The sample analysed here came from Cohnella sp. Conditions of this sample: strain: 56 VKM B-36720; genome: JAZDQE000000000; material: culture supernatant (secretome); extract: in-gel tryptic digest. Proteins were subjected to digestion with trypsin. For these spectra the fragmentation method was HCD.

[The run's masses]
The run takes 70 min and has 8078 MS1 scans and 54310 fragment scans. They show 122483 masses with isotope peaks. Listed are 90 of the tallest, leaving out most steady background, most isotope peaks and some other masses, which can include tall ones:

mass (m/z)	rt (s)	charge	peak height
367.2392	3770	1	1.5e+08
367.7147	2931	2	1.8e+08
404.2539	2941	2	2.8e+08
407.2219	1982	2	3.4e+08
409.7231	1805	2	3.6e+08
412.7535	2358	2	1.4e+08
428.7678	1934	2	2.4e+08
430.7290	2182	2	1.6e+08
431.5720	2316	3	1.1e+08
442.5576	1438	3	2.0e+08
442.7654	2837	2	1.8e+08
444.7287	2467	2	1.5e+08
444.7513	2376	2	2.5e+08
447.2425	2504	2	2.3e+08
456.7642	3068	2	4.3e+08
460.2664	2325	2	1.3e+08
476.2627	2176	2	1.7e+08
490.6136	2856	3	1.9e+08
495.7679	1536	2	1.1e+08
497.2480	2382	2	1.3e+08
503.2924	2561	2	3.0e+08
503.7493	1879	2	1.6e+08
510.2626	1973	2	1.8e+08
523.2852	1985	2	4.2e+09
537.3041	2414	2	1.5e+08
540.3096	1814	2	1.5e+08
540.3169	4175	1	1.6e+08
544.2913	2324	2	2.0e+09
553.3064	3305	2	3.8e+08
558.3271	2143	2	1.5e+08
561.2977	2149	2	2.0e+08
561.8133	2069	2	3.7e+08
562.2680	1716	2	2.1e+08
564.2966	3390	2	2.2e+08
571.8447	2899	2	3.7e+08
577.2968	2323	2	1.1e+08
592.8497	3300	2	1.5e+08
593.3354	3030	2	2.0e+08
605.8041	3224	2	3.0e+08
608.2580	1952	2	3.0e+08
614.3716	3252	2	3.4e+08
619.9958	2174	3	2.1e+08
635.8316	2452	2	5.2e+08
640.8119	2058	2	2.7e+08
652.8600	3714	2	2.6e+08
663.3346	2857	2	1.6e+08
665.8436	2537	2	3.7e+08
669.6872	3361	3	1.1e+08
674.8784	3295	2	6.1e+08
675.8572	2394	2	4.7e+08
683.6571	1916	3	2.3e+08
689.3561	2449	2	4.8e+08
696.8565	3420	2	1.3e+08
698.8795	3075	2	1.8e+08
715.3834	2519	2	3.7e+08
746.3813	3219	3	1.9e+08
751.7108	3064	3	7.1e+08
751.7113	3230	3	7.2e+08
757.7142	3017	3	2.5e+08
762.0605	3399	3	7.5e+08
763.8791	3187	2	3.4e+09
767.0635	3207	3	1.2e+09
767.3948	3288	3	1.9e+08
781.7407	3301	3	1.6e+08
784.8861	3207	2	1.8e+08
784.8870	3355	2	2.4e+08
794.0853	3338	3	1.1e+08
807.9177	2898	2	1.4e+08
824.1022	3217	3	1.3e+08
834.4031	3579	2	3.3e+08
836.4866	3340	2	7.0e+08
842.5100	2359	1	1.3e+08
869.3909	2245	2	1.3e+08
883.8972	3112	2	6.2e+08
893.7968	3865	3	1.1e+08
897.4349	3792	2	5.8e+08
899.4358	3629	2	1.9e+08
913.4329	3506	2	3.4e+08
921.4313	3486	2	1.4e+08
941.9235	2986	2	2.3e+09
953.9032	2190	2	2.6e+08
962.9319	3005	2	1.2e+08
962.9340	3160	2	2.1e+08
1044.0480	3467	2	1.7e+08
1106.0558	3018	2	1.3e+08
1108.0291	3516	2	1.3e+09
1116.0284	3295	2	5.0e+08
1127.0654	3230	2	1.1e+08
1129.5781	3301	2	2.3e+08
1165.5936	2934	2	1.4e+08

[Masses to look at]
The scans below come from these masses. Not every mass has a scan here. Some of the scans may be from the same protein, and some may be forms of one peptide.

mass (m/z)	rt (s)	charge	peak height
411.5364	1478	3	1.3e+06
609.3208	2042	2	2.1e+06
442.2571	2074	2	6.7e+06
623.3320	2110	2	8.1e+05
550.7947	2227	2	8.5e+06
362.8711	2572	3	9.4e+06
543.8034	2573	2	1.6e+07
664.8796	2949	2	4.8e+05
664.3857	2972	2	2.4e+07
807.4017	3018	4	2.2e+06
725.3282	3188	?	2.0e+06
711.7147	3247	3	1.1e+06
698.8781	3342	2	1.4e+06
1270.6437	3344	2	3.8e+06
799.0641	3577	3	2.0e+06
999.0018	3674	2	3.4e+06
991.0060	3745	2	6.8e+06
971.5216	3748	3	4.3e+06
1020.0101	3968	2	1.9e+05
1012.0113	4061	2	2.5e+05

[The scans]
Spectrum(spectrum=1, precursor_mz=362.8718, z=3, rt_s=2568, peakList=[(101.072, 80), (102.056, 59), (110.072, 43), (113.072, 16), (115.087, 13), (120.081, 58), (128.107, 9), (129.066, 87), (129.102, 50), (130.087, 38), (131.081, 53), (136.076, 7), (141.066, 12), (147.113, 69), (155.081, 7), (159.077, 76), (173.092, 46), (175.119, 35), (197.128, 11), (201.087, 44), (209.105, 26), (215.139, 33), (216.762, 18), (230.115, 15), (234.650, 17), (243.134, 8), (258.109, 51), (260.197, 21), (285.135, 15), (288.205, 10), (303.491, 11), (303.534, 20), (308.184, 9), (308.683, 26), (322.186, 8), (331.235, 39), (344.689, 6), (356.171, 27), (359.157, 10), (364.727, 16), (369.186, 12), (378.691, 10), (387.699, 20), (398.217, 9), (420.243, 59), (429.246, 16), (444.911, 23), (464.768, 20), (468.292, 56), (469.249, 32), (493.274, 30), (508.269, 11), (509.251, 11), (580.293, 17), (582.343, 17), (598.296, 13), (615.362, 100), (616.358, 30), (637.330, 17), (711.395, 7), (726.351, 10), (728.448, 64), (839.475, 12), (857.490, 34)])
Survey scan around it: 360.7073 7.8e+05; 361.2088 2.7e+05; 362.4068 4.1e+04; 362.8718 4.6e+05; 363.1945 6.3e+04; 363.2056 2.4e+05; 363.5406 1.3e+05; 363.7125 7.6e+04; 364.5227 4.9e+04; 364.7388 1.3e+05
Matched peaks:
* 147.113 = y1 +K
* 260.197 = y2 +L
* 331.235 = y3 +A
* 468.292 = y4 +H
* 234.650 = y4 2+
* 615.362 = y5 +F
* 308.184 = y5 2+
* 728.448 = y6 +I
* 364.727 = y6 2+
* 857.490 = y7 +E
* 429.246 = y7 2+
* 129.066 = b2 +AG
* 230.115 = b3 +T
* 359.157 = b4 +E
* 378.691 = b7 2+ +IFH
* 129.102 = y1-H2O
* 130.087 = y1-NH3
* 839.475 = y7-H2O
* 420.243 = y7-H2O 2+
* 101.072 = a2
* 131.081 = int. GT-CO
* 141.066 = int. GT-H2O
* 159.077 = int. GT
* 209.105 = int. HA
* 215.139 = int. EI-CO
* 243.134 = int. EI
* 285.135 = int. FH
* 322.186 = int. HAL
* 356.171 = int. FHA
* 398.217 = int. IFH
* 102.056 = imm. E
* 110.072 = imm. H
* 120.081 = imm. F
First choice: AGTEIFHALK 0.99

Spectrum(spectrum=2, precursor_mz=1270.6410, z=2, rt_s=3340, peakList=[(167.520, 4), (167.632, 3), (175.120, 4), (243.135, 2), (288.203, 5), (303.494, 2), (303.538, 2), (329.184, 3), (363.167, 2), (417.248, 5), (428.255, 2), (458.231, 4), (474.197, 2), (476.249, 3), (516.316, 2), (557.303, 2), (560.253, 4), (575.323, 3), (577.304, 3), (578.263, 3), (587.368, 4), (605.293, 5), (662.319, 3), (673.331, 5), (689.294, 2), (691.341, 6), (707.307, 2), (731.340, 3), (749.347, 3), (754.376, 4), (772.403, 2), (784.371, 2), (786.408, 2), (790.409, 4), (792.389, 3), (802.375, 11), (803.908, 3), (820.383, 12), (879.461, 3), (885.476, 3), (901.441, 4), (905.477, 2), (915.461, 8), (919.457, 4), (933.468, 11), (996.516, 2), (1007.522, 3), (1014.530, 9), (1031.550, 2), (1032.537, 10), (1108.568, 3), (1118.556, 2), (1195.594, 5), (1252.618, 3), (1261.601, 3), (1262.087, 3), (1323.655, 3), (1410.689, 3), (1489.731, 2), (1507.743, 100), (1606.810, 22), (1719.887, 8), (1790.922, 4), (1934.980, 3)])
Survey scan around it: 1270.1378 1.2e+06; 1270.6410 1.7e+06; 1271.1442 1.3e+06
Matched peaks:
* 175.120 = y1 +R
* 288.203 = y2 +L
* 417.248 = y3 +E
* 516.316 = y4 +V
* 879.461 = y7 +YEA
* 1007.522 = y9 +GA
* 1108.568 = y10 +T
* 1195.594 = y11 +S
* 1323.655 = y13 +GA
* 1410.689 = y14 +S
* 1507.743 = y15 +P
* 754.376 = y15 2+
* 1606.810 = y16 +V
* 803.908 = y16 2+
* 1719.887 = y17 +I
* 1790.922 = y18 +A
* 1934.980 = y20 +GS
* 243.135 = b2 +LE
* 458.231 = b5 +SGA
* 605.293 = b6 +F
* 662.319 = b7 +G
* 749.347 = b8 +S
* 820.383 = b9 +A
* 933.468 = b10 +I
* 1032.537 = b11 +V
* 1489.731 = y15-H2O
* 731.340 = b8-H2O
* 802.375 = b9-H2O
* 915.461 = b10-H2O
* 1014.530 = b11-H2O
* 792.389 = a9
* 905.477 = a10
* 329.184 = int. GSAI
* 363.167 = int. SGAF
First choice: LESGAFGSAIVPSGASTGAYEAVELR selected as M+1 0.98

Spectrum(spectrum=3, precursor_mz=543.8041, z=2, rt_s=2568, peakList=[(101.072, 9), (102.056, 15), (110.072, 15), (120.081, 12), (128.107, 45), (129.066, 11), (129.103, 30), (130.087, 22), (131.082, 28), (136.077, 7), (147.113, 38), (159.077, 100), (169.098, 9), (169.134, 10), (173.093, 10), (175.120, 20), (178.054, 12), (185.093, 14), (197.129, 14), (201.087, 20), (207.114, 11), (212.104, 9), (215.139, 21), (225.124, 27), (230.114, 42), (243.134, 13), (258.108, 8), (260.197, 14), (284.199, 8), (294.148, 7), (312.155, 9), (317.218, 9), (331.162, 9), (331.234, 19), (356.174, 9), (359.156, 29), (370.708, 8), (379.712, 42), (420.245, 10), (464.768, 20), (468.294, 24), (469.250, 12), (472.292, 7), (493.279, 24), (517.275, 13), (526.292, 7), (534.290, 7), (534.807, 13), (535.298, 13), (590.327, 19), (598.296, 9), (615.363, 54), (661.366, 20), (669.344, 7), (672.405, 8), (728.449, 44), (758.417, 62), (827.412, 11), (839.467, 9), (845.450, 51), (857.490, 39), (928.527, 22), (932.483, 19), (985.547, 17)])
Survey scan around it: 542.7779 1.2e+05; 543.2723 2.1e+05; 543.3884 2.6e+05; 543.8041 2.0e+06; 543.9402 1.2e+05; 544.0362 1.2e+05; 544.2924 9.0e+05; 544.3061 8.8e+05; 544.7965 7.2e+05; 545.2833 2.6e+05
The same neutral mass as scan 1, at another charge and at about the same time. Shared peaks include scan 1's b4, y1, y2, y3, y4, y5, y6 and y7.
Matched peaks:
* 147.113 = y1 +K
* 260.197 = y2 +L
* 331.234 = y3 +A
* 468.294 = y4 +H
* 615.363 = y5 +F
* 728.449 = y6 +I
* 857.490 = y7 +E
* 129.066 = b2 +AG
* 230.114 = b3 +T
* 359.156 = b4 +E
* 827.412 = b8
* 129.103 = y1-H2O
* 130.087 = y1-NH3
* 420.245 = y7-H2O 2+
* 212.104 = b3-H2O
* 101.072 = a2
* 331.162 = a4
* 356.174 = int. FHA
* 102.056 = imm. E
* 110.072 = imm. H
* 120.081 = imm. F
First choice: AGTEIFHALK 0.99

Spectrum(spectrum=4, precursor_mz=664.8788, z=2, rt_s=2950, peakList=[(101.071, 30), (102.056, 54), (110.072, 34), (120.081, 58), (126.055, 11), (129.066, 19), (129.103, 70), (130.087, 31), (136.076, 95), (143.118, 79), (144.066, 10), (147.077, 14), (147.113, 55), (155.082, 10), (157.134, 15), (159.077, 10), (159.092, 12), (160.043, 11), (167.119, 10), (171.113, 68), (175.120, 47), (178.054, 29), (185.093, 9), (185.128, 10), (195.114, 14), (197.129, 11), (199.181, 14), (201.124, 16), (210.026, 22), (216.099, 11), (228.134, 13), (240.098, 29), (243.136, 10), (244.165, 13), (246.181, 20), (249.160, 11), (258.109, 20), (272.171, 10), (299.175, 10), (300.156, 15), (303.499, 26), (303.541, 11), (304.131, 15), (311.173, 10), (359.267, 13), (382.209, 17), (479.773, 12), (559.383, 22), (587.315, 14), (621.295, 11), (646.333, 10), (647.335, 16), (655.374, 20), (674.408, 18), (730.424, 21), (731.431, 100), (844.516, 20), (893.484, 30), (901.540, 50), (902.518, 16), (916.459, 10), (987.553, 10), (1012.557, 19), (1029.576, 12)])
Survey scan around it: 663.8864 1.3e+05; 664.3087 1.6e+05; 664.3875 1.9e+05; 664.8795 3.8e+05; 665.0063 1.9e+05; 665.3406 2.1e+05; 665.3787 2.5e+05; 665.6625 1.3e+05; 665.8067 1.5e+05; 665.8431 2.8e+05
Matched peaks:
* 147.113 = y1 +K
* 246.181 = y2 +V
* 359.267 = y3 +L
* 559.383 = y5 +SI
* 674.408 = y6 +N(deam)
* 731.431 = y7 +G
* 844.516 = y8 +I
* 901.540 = y9 +G
* 171.113 = b2 +GI
* 300.156 = b3 +E
* 129.103 = y1-H2O
* 130.087 = y1-NH3
* 143.118 = a2
* 228.134 = int. GIG
* 299.175 = int. QGI
* 101.071 = imm. Q
* 102.056 = imm. E
First choice: GIEQGIGN(deam)SILVK 0.99

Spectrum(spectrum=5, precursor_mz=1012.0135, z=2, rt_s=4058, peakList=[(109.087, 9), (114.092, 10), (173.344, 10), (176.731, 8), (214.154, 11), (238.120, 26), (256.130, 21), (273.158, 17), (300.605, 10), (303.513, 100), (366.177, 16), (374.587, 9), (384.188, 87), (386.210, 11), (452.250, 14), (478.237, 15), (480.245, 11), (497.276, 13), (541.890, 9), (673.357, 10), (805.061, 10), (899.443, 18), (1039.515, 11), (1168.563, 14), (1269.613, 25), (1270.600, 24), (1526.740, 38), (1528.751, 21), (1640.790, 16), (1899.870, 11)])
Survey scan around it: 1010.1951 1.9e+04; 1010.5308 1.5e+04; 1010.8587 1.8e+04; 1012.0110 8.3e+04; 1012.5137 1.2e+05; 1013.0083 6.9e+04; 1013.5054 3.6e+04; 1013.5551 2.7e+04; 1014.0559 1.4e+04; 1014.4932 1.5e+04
Matched peaks:
* 478.237 = y4
* 1039.515 = y9
* 1168.563 = y10 +E
* 1269.613 = y11 +T
* 1526.740 = y14 +GSL
* 256.130 = b2 +(ac)-VN
* 384.188 = b3 +Q
* 497.276 = b4 +I
* 238.120 = b2-H2O
* 366.177 = b3-H2O
* 480.245 = b4-NH3
* 1528.751 = b14-NH3
* 114.092 = a1
First choice: (ac)-VNQIGSLTETFEAIEMAK 0.35

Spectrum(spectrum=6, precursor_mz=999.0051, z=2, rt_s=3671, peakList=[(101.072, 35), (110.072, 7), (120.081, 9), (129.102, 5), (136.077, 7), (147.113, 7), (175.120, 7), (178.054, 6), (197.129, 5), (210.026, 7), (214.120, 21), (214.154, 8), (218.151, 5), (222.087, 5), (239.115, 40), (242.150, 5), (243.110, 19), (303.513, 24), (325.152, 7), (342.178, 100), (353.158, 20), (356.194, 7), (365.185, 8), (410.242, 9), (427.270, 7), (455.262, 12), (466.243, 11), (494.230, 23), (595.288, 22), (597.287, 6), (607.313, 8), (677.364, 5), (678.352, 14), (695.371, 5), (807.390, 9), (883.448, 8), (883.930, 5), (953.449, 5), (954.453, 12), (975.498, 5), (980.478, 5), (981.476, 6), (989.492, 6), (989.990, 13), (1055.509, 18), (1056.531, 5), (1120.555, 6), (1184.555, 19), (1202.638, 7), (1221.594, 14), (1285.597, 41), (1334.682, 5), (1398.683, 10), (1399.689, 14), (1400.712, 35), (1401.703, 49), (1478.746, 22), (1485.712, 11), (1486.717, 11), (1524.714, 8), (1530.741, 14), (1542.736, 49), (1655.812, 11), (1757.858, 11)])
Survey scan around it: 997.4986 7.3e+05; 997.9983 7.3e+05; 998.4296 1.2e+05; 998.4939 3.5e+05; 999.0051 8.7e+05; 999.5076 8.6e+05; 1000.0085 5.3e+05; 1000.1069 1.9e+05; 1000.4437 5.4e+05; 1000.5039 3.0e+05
Matched peaks:
* 147.113 = y1 +K
* 218.151 = y2 +A
* 365.185 = y3 +M(ox)
* 494.230 = y4 +E
* 607.313 = y5 +I
* 678.352 = y6 +A
* 807.390 = y7 +E
* 954.453 = y8 +F
* 1055.509 = y9 +T
* 1184.555 = y10 +E
* 1285.597 = y11 +T
* 1398.683 = y12 +L
* 1485.712 = y13 +S
* 1542.736 = y14 +G
* 1655.812 = y15 +I
* 214.120 = b2 +VN
* 342.178 = b3 +Q
* 455.262 = b4 +I
* 129.102 = y1-H2O
* 1120.555 = y10-CH4SO
* 1221.594 = y11-CH4SO
* 1334.682 = y12-CH4SO
* 1478.746 = y14-CH4SO
* 1524.714 = y14-H2O
* 883.448 = y16-H2O 2+
* 883.930 = y16-NH3 2+
* 325.152 = b3-NH3
* 695.371 = b7-NH3
* 989.990 = parent-H2O 2+
* 214.154 = int. QI-CO
* 242.150 = int. QI
* 243.110 = int. NQ
* 356.194 = int. NQI
* 101.072 = imm. Q
* 120.081 = imm. F
* 1399.689 = y12 isotope
* 1486.717 = y13 isotope
First choice: VNQIGSLTETFEAIEM(ox)AK 0.99

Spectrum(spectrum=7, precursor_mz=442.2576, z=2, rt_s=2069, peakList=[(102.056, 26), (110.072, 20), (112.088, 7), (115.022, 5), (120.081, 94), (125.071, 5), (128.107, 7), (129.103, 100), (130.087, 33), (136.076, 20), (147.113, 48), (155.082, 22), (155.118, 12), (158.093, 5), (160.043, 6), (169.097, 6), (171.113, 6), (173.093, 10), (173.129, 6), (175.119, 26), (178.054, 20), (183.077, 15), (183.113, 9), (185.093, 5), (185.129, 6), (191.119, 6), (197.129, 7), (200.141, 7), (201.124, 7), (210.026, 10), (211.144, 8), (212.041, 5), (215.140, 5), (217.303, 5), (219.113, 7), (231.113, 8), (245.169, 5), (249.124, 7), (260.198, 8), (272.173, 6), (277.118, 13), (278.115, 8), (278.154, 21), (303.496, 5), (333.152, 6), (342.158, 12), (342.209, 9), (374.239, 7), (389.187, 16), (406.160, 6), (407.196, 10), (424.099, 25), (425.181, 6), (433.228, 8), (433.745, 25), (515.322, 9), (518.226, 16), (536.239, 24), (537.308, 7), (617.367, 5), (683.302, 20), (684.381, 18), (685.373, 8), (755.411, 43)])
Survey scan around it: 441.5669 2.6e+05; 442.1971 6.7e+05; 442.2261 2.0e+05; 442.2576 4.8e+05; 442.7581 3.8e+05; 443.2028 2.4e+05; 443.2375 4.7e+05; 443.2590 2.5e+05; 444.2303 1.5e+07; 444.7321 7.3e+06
Matched peaks:
* 147.113 = y1 +K
* 260.198 = y2 +L
* 374.239 = y3 +N
* 537.308 = y4 +Y
* 684.381 = y5 +F
* 755.411 = y6 +A
* 200.141 = b2 +KA
* 129.103 = y1-H2O
* 130.087 = y1-NH3
* 183.113 = b2-NH3
* 433.745 = parent-NH3 2+
* 425.181 = int. FYN
* 120.081 = imm. F
* 136.076 = imm. Y
First choice: KAFYNLK 0.99

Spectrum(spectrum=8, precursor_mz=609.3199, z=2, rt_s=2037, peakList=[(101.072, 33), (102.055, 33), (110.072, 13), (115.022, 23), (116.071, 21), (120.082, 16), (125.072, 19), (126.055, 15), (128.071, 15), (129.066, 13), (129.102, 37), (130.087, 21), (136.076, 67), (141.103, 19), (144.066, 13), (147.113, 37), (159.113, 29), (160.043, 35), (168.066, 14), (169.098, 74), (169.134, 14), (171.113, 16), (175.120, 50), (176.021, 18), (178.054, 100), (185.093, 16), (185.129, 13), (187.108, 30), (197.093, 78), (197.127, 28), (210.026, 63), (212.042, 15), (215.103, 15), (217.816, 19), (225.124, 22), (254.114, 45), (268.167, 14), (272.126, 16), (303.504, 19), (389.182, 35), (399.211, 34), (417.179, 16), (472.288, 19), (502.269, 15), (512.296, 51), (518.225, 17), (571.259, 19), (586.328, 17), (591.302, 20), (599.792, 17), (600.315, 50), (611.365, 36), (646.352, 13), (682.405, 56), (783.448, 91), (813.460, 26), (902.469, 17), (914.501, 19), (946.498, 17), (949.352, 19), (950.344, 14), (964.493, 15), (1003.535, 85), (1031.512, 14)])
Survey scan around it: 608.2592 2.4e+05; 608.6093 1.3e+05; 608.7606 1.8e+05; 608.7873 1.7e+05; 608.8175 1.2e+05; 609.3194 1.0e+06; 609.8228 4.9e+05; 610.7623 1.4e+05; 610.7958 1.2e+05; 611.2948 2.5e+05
Matched peaks:
* 175.120 = y1 +R
* 399.211 = y3 +SH
* 512.296 = y4 +I
* 611.365 = y5 +V
* 682.405 = y6 +A
* 783.448 = y7 +T
* 1003.535 = y9 +GY
* 502.269 = y9 2+
* 144.066 = b1 +(ac)-T
* 215.103 = b2 +A
* 272.126 = b3 +G
* 197.093 = b2-H2O
* 254.114 = b3-H2O
* 417.179 = b4-H2O
* 518.225 = b5-H2O
* 116.071 = a1
* 187.108 = a2
* 600.315 = parent-H2O 2+
* 101.072 = int. AG-CO
* 129.066 = int. AG
* 171.113 = int. AV
* 110.072 = imm. H
* 136.076 = imm. Y
First choice: (ac)-TAGYTAVISHR 0.80

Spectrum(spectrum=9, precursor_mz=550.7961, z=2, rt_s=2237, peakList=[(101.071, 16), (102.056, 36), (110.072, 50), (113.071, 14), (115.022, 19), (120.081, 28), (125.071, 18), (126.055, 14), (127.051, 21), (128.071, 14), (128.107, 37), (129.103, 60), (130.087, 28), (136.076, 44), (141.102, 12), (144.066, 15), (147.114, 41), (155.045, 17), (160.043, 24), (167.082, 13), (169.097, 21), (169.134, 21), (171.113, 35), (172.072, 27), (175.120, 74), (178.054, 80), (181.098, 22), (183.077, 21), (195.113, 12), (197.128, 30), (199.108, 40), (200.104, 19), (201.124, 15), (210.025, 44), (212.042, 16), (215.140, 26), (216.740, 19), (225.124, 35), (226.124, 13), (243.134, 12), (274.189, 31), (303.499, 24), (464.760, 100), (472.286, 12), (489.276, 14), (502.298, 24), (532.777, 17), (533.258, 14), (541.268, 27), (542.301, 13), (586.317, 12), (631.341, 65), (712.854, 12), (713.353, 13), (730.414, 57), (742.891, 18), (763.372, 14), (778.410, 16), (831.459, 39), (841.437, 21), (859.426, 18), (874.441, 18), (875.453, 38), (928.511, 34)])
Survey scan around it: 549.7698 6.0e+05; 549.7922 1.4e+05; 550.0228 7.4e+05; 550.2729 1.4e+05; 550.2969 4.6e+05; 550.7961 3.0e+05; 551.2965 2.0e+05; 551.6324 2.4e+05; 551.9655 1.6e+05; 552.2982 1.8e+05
Matched peaks:
* 175.120 = y1 +R
* 274.189 = y2 +V
* 502.298 = y4 +VE
* 631.341 = y5 +E
* 730.414 = y6 +V
* 831.459 = y7 +T
* 928.511 = y8 +P
* 464.760 = y8 2+
* 172.072 = b2 +GN
* 155.045 = b2-NH3
* 102.056 = imm. E
First choice: GNPTVEVEVR selected as M+1 0.99

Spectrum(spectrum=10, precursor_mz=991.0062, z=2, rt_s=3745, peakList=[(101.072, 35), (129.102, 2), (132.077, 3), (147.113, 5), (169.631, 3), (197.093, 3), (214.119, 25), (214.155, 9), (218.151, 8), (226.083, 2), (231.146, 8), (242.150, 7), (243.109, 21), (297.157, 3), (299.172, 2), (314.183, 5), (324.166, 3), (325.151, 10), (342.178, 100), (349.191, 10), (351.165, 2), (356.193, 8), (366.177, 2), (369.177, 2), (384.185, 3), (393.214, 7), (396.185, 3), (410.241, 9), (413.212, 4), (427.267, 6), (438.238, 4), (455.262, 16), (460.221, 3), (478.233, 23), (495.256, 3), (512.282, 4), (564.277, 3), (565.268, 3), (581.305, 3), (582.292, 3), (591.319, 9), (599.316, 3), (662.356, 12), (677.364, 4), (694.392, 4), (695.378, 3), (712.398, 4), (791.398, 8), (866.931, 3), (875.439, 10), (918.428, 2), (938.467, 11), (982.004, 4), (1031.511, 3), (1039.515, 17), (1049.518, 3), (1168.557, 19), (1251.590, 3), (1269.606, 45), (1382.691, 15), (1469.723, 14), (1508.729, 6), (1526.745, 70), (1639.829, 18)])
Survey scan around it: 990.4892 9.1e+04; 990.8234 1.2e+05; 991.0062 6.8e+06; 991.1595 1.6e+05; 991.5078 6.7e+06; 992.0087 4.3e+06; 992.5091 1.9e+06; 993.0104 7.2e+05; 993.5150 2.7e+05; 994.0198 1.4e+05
Against scan 6, this peptide measures about 16.00 Da lighter. Shared peaks include scan 6's b2, b3, b4, y1 and y2. Shifted by that mass: that scan's y3 to 349.191, y4 to 478.233, y5 to 591.319, y6 to 662.356, y7 to 791.398.
Matched peaks:
* 147.113 = y1 +K
* 218.151 = y2 +A
* 349.191 = y3 +M
* 478.233 = y4 +E
* 591.319 = y5 +I
* 662.356 = y6 +A
* 791.398 = y7 +E
* 938.467 = y8 +F
* 1039.515 = y9 +T
* 1168.557 = y10 +E
* 1269.606 = y11 +T
* 1382.691 = y12 +L
* 1469.723 = y13 +S
* 1526.745 = y14 +G
* 1639.829 = y15 +I
* 214.119 = b2 +VN
* 342.178 = b3 +Q
* 455.262 = b4 +I
* 512.282 = b5 +G
* 599.316 = b6 +S
* 712.398 = b7 +L
* 129.102 = y1-H2O
* 460.221 = y4-H2O
* 1251.590 = y11-H2O
* 1508.729 = y14-H2O
* 875.439 = y16-H2O 2+
* 197.093 = b2-NH3
* 324.166 = b3-H2O
* 325.151 = b3-NH3
* 438.238 = b4-NH3
* 495.256 = b5-NH3
* 581.305 = b6-H2O
* 582.292 = b6-NH3
* 694.392 = b7-H2O
* 695.378 = b7-NH3
* 314.183 = a3
* 427.267 = a4
* 982.004 = parent-H2O 2+
* 214.155 = int. QI-CO
* 242.150 = int. QI
* 243.109 = int. NQ
* 299.172 = int. QIG
* 356.193 = int. NQI
* 413.212 = int. NQIG
* 101.072 = imm. Q
First choice: VNQIGSLTETFEAIEMAK 0.99

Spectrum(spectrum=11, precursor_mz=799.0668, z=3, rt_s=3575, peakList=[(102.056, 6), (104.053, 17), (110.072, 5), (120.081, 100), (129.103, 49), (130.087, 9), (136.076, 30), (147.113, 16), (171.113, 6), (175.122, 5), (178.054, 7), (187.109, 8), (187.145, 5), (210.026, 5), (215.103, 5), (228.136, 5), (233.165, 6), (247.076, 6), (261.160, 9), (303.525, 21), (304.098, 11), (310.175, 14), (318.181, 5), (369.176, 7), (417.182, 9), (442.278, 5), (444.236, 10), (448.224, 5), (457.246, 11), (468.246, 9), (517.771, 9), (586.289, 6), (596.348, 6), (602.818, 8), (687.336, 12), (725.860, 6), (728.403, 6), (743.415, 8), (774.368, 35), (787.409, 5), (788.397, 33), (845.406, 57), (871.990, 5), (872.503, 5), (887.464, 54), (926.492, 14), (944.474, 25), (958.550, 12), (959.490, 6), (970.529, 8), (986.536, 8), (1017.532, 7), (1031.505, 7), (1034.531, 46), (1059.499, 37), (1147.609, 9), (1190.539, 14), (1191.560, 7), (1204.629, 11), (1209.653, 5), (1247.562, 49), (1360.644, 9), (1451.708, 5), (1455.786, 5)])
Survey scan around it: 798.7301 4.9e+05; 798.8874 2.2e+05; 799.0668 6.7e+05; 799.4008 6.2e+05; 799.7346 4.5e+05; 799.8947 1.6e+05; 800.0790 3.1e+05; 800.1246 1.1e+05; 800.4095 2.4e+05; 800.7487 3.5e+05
Matched peaks:
* 147.113 = y1 +K
* 310.175 = y2 +Y
* 457.246 = y3 +F
* 586.289 = y4 +E
* 687.336 = y5 +T
* 774.368 = y6 +S
* 845.406 = y7 +A
* 944.474 = y8 +V
* 1059.499 = y9 +D
* 1190.539 = y10 +M
* 1247.562 = y11 +G
* 1360.644 = y12 +L
* 788.397 = b8
* 887.464 = b9 +V
* 444.236 = b9 2+
* 1034.531 = b10 +F
* 517.771 = b10 2+
* 1147.609 = b11 +L
* 1204.629 = b12 +G
* 602.818 = b12 2+
* 725.860 = b14 2+ +MD
* 129.103 = y1-H2O
* 130.087 = y1-NH3
* 171.113 = int. LG
* 187.109 = int. VD-CO
* 215.103 = int. VD
* 233.165 = int. FL-CO
* 247.076 = int. MD
* 261.160 = int. FL
* 304.098 = int. GMD
* 318.181 = int. FLG
* 369.176 = int. PGVD
* 417.182 = int. LGMD
* 468.246 = int. PGVDV
* 102.056 = imm. E
* 104.053 = imm. M
* 120.081 = imm. F
* 136.076 = imm. Y
First choice: AGYKPGVDVFLGMDVASTEFYK selected as M+1 0.99

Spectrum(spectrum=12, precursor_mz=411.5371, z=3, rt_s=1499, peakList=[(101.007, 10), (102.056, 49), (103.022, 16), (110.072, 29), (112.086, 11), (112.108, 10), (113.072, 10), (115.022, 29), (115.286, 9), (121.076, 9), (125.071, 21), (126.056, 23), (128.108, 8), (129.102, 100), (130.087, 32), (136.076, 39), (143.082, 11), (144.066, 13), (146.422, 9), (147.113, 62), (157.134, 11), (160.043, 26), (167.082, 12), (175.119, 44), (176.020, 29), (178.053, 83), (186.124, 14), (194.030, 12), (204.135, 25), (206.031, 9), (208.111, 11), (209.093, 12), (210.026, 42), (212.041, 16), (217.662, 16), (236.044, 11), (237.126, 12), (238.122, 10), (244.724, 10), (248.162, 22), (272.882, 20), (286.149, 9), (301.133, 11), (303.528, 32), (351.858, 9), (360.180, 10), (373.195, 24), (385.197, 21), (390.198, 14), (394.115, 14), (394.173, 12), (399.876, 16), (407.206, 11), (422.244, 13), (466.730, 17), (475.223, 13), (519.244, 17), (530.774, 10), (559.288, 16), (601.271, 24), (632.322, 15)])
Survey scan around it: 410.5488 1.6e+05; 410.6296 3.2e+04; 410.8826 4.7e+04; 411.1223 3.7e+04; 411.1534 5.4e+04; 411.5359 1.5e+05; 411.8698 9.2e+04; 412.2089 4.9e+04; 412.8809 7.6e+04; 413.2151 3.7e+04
Matched peaks:
* 147.113 = y1 +K
* 204.135 = y2 +G
* 390.198 = y4 +GE
* 519.244 = y5 +E
* 632.322 = y6 +L
* 385.197 = y7 2+ +H
* 466.730 = y8 2+ +Y
* 530.774 = y9 2+ +K
* 559.288 = y10 2+ +G
* 373.195 = y10 3+
* 601.271 = b5
* 129.102 = y1-H2O
* 130.087 = y1-NH3
* 186.124 = y2-H2O
* 102.056 = imm. E
* 110.072 = imm. H
* 136.076 = imm. Y
First choice: DGKYHLEGEGK 0.99

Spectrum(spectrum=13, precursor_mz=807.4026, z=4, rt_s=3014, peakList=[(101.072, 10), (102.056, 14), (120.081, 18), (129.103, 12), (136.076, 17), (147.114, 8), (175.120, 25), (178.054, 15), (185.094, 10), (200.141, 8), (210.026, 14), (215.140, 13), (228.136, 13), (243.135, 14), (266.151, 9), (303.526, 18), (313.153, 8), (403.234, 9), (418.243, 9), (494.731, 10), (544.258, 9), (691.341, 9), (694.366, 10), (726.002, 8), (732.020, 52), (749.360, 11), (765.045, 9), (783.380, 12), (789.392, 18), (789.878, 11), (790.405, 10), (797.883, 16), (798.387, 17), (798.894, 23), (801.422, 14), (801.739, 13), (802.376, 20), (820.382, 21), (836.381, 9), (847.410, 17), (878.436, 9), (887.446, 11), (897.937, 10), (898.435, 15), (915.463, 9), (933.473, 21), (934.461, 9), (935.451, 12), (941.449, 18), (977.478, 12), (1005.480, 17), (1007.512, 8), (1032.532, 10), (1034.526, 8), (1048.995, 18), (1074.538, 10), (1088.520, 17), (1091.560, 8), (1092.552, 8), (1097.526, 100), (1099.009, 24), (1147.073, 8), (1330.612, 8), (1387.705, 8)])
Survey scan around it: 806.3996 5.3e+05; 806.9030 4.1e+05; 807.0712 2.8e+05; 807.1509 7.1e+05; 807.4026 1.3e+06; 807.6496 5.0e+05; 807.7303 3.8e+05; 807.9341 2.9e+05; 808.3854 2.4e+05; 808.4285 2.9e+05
Matched peaks:
* 175.120 = y1 +R
* 418.243 = y3 +KD
* 783.380 = y13 2+
* 847.410 = y15 2+ +GA
* 897.937 = y16 2+ +T
* 941.449 = y17 2+ +S
* 1005.480 = y19 2+ +GA
* 1048.995 = y20 2+ +S
* 1097.526 = y21 2+ +P
* 732.020 = y21 3+
* 1147.073 = y22 2+ +V
* 765.045 = y22 3+
* 243.135 = b2 +LE
* 749.360 = b8
* 820.382 = b9 +A
* 933.473 = b10 +I
* 1032.532 = b11 +V
* 1088.520 = y21-H2O 2+
* 802.376 = b9-H2O
* 915.463 = b10-H2O
* 215.140 = a2
* 185.094 = int. PS
* 313.153 = int. PSGA
* 102.056 = imm. E
* 120.081 = imm. F
* 136.076 = imm. Y
* 898.435 = y16 2+ isotope
First choice: LESGAFGSAIVPSGASTGAYEAVELRDGDKDR selected as M+1 0.90

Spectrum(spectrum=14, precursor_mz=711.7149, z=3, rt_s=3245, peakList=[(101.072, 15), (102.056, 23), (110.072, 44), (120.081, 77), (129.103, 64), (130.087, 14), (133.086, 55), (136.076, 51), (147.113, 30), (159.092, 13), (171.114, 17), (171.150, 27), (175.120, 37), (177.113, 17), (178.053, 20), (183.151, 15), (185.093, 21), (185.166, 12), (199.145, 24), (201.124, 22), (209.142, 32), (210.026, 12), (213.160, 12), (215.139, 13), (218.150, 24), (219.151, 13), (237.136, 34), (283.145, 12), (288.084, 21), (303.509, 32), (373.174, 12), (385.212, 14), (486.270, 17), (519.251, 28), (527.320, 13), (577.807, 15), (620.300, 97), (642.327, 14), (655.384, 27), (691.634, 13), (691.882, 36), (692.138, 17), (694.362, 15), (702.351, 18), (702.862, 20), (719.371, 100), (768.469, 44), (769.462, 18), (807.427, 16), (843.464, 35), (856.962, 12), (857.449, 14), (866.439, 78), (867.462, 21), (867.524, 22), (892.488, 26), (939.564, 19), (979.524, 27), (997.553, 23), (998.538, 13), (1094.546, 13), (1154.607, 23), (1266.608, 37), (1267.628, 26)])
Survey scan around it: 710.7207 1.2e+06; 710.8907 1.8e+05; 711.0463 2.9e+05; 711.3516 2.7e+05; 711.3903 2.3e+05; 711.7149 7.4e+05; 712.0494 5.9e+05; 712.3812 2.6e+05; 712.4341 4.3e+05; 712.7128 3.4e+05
Matched peaks:
* 175.120 = y1 +R
* 519.251 = y4 +NTE
* 620.300 = y5 +T
* 719.371 = y6 +V
* 866.439 = y7 +F
* 979.524 = y8 +L
* 1094.546 = y9 +D
* 1266.608 = y11 +GD
* 171.114 = b2 +LG
* 527.320 = b5 +DKI
* 655.384 = b6 +Q
* 768.469 = b7 +L
* 867.524 = b8 +V
* 1154.607 = b11 +GDD
* 577.807 = b11 2+
* 702.351 = y6-NH3
* 288.084 = int. GDD
* 385.212 = int. LVGD
* 101.072 = imm. Q
* 102.056 = imm. E
* 120.081 = imm. F
First choice: LGDKIQLVGDDLFVTNTER 0.99

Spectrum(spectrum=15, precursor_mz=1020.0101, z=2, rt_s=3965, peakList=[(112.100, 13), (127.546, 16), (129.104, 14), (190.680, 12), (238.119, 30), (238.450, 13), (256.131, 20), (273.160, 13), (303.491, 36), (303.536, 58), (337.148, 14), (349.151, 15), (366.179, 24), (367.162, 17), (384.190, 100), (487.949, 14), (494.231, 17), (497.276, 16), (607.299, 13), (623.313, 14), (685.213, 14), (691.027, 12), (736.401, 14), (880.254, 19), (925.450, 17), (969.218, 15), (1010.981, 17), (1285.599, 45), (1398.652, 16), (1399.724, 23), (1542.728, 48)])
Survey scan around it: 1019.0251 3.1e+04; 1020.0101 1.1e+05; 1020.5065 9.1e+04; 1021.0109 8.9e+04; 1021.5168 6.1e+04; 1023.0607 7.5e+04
Matched peaks:
* 494.231 = y4
* 1285.599 = y11
* 1542.728 = y14 +GSL
* 256.131 = b2 +(ac)-VN
* 384.190 = b3 +Q
* 497.276 = b4 +I
* 129.104 = y1-H2O
* 238.119 = b2-H2O
* 366.179 = b3-H2O
* 367.162 = b3-NH3
* 623.313 = b6-H2O
* 736.401 = b7-H2O
First choice: (ac)-VNQIGSLTETFEAIEM(ox)AK 0.35

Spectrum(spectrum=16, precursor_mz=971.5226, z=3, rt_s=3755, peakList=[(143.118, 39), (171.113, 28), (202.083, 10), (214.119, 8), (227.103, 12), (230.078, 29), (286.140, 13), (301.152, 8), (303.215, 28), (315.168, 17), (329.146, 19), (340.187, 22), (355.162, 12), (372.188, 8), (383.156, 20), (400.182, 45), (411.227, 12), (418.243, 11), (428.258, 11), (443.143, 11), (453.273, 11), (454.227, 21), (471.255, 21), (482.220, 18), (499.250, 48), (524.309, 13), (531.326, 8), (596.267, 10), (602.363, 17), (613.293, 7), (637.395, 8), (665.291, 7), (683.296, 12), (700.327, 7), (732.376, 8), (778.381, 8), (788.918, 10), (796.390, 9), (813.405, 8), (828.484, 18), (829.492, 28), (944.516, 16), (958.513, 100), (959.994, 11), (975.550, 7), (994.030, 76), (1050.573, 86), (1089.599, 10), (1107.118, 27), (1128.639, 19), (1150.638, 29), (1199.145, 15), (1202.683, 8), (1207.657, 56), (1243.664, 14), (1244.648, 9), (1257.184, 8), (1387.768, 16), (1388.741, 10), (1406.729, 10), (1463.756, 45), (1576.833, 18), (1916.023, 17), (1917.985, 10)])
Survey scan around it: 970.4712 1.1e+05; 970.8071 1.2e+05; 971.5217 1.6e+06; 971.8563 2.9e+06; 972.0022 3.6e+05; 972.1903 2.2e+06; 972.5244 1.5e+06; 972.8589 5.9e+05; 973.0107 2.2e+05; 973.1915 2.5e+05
Matched peaks:
* 303.215 = y2 +RK
* 418.243 = y3 +D
* 531.326 = y4 +I
* 602.363 = y5 +A
* 829.492 = y7 +QV
* 944.516 = y8 +D
* 1128.639 = y10 +AL
* 1243.664 = y11 +D
* 1406.729 = y12 +Y
* 1463.756 = y13 +G
* 732.376 = y13 2+
* 1576.833 = y14 +I
* 788.918 = y14 2+
* 1916.023 = y17 +PEI
* 958.513 = y17 2+
* 994.030 = y18 2+ +A
* 1050.573 = y19 2+ +I
* 1107.118 = y20 2+ +I
* 1150.638 = y21 2+ +S
* 1207.657 = y22 2+ +N
* 1257.184 = y23 2+ +V
* 171.113 = b2 +AV
* 286.140 = b3 +D
* 400.182 = b4 +N
* 499.250 = b5 +V
* 613.293 = b6 +N
* 700.327 = b7 +S
* 813.405 = b8 +I
* 1199.145 = y22-NH3 2+
* 383.156 = b4-NH3
* 482.220 = b5-NH3
* 596.267 = b6-NH3
* 683.296 = b7-NH3
* 796.390 = b8-NH3
* 143.118 = a2
* 372.188 = a4
* 471.255 = a5
* 202.083 = int. NS
* 214.119 = int. NV
* 227.103 = int. PE
* 230.078 = int. DN
* 301.152 = int. VNS
* 315.168 = int. NSI
* 329.146 = int. VDN
* 340.187 = int. PEI
* 411.227 = int. IAPE
* 453.273 = int. PEII
First choice: AVDNVNSIIAPEIIGYDALDQVAIDRK 0.99

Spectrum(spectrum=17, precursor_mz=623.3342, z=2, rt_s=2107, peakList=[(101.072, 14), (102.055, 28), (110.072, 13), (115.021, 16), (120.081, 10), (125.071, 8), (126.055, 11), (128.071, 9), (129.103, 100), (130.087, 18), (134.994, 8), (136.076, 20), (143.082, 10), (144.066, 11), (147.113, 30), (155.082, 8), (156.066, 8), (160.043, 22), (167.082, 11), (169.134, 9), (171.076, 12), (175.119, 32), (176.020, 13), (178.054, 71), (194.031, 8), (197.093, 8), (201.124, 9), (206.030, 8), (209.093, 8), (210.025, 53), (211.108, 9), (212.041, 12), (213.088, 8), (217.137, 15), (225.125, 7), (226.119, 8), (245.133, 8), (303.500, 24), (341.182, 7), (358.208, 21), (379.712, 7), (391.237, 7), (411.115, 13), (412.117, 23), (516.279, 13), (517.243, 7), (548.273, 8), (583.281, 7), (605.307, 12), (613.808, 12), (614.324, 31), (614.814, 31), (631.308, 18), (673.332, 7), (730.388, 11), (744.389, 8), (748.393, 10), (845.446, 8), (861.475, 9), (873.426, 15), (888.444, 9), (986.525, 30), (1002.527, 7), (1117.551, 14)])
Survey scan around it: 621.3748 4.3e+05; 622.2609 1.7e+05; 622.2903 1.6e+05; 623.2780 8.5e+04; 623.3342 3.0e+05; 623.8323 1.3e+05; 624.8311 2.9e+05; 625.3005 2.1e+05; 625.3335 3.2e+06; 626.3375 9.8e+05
Matched peaks:
* 147.113 = y1 +K
* 358.208 = y3 +PN
* 516.279 = y5 +GT
* 631.308 = y6 +D
* 744.389 = y7 +L
* 873.426 = y8 +E
* 986.525 = y9 +I
* 1117.551 = y10 +M
* 730.388 = b6
* 888.444 = b8 +GT
* 129.103 = y1-H2O
* 130.087 = y1-NH3
* 341.182 = y3-NH3
* 614.324 = parent-H2O 2+
* 614.814 = parent-NH3 2+
* 102.055 = imm. E
First choice: KMIELDGTPNK 0.99

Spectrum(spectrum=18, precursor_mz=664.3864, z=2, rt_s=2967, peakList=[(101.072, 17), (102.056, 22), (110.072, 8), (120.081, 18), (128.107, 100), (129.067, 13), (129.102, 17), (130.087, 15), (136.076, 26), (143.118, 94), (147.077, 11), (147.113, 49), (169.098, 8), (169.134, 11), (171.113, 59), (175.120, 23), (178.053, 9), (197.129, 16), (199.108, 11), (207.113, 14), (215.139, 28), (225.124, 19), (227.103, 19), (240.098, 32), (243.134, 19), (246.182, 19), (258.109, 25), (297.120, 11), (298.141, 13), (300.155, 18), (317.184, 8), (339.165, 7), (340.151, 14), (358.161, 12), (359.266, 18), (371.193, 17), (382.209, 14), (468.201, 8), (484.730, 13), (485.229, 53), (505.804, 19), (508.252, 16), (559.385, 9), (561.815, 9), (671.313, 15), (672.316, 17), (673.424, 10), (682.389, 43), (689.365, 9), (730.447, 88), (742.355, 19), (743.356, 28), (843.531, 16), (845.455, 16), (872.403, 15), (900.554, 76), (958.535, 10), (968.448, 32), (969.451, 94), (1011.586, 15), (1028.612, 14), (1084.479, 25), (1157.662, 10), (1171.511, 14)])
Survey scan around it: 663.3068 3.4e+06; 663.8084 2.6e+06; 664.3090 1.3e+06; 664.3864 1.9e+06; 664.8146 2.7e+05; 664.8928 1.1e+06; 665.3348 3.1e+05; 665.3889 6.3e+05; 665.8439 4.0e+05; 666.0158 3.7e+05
Compared with scan 4, this peptide measures about 0.98 Da lighter. Shared peaks include that scan's b2, b3, y1, y2, y3 and y5. Shifted by that mass: scan 4's y6 to 673.424, y7 to 730.447, y8 to 843.531, y9 to 900.554.
Matched peaks:
* 147.113 = y1 +K
* 246.182 = y2 +V
* 359.266 = y3 +L
* 559.385 = y5 +SI
* 673.424 = y6 +N
* 730.447 = y7 +G
* 843.531 = y8 +I
* 900.554 = y9 +G
* 1028.612 = y10 +Q
* 1157.662 = y11 +E
* 171.113 = b2 +GI
* 300.155 = b3 +E
* 129.102 = y1-H2O
* 130.087 = y1-NH3
* 1011.586 = y10-NH3
* 505.804 = y10-H2O 2+
* 143.118 = a2
* 371.193 = int. IEQ
* 101.072 = imm. Q
* 102.056 = imm. E
First choice: GIEQGIGNSILVK 0.99

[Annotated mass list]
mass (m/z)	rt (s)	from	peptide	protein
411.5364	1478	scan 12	DGKYHLEGEGK	eno
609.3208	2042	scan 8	(ac)-TAGYTAVISHR (uncertain)	eno, if the peptide is right
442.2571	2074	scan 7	KAFYNLK	eno
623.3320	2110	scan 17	KMIELDGTPNK	eno
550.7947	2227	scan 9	GNPTVEVEVR selected as M+1	eno
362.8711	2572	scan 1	AGTEIFHALK	a variant or close relative of eno
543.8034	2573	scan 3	AGTEIFHALK	a variant or close relative of eno
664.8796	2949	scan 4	GIEQGIGN(deam)SILVK	eno
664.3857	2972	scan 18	GIEQGIGNSILVK	eno
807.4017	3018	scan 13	LESGAFGSAIVPSGASTGAYEAVELRDGDKDR selected as M+1	eno
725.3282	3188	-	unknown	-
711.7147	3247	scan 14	LGDKIQLVGDDLFVTNTER	eno
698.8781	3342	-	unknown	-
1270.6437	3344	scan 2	LESGAFGSAIVPSGASTGAYEAVELR selected as M+1	eno
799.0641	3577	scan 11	AGYKPGVDVFLGMDVASTEFYK selected as M+1	eno
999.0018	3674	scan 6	VNQIGSLTETFEAIEM(ox)AK	eno
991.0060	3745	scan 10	VNQIGSLTETFEAIEMAK	eno
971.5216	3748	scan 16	AVDNVNSIIAPEIIGYDALDQVAIDRK	eno
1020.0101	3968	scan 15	(ac)-VNQIGSLTETFEAIEM(ox)AK (only a guess)	eno, if the peptide is right
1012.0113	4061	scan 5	(ac)-VNQIGSLTETFEAIEMAK (only a guess)	eno, if the peptide is right

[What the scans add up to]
- Scans 1, 2, 3, 4, 6, 7, 9, 10, 11, 12, 13, 14, 16, 17 and 18: 12 peptides of Enolase (eno, A0ABT6TPL8, Cohnella hashimotonis) or of its close relatives. Scans 5, 8 and 15 may belong here too.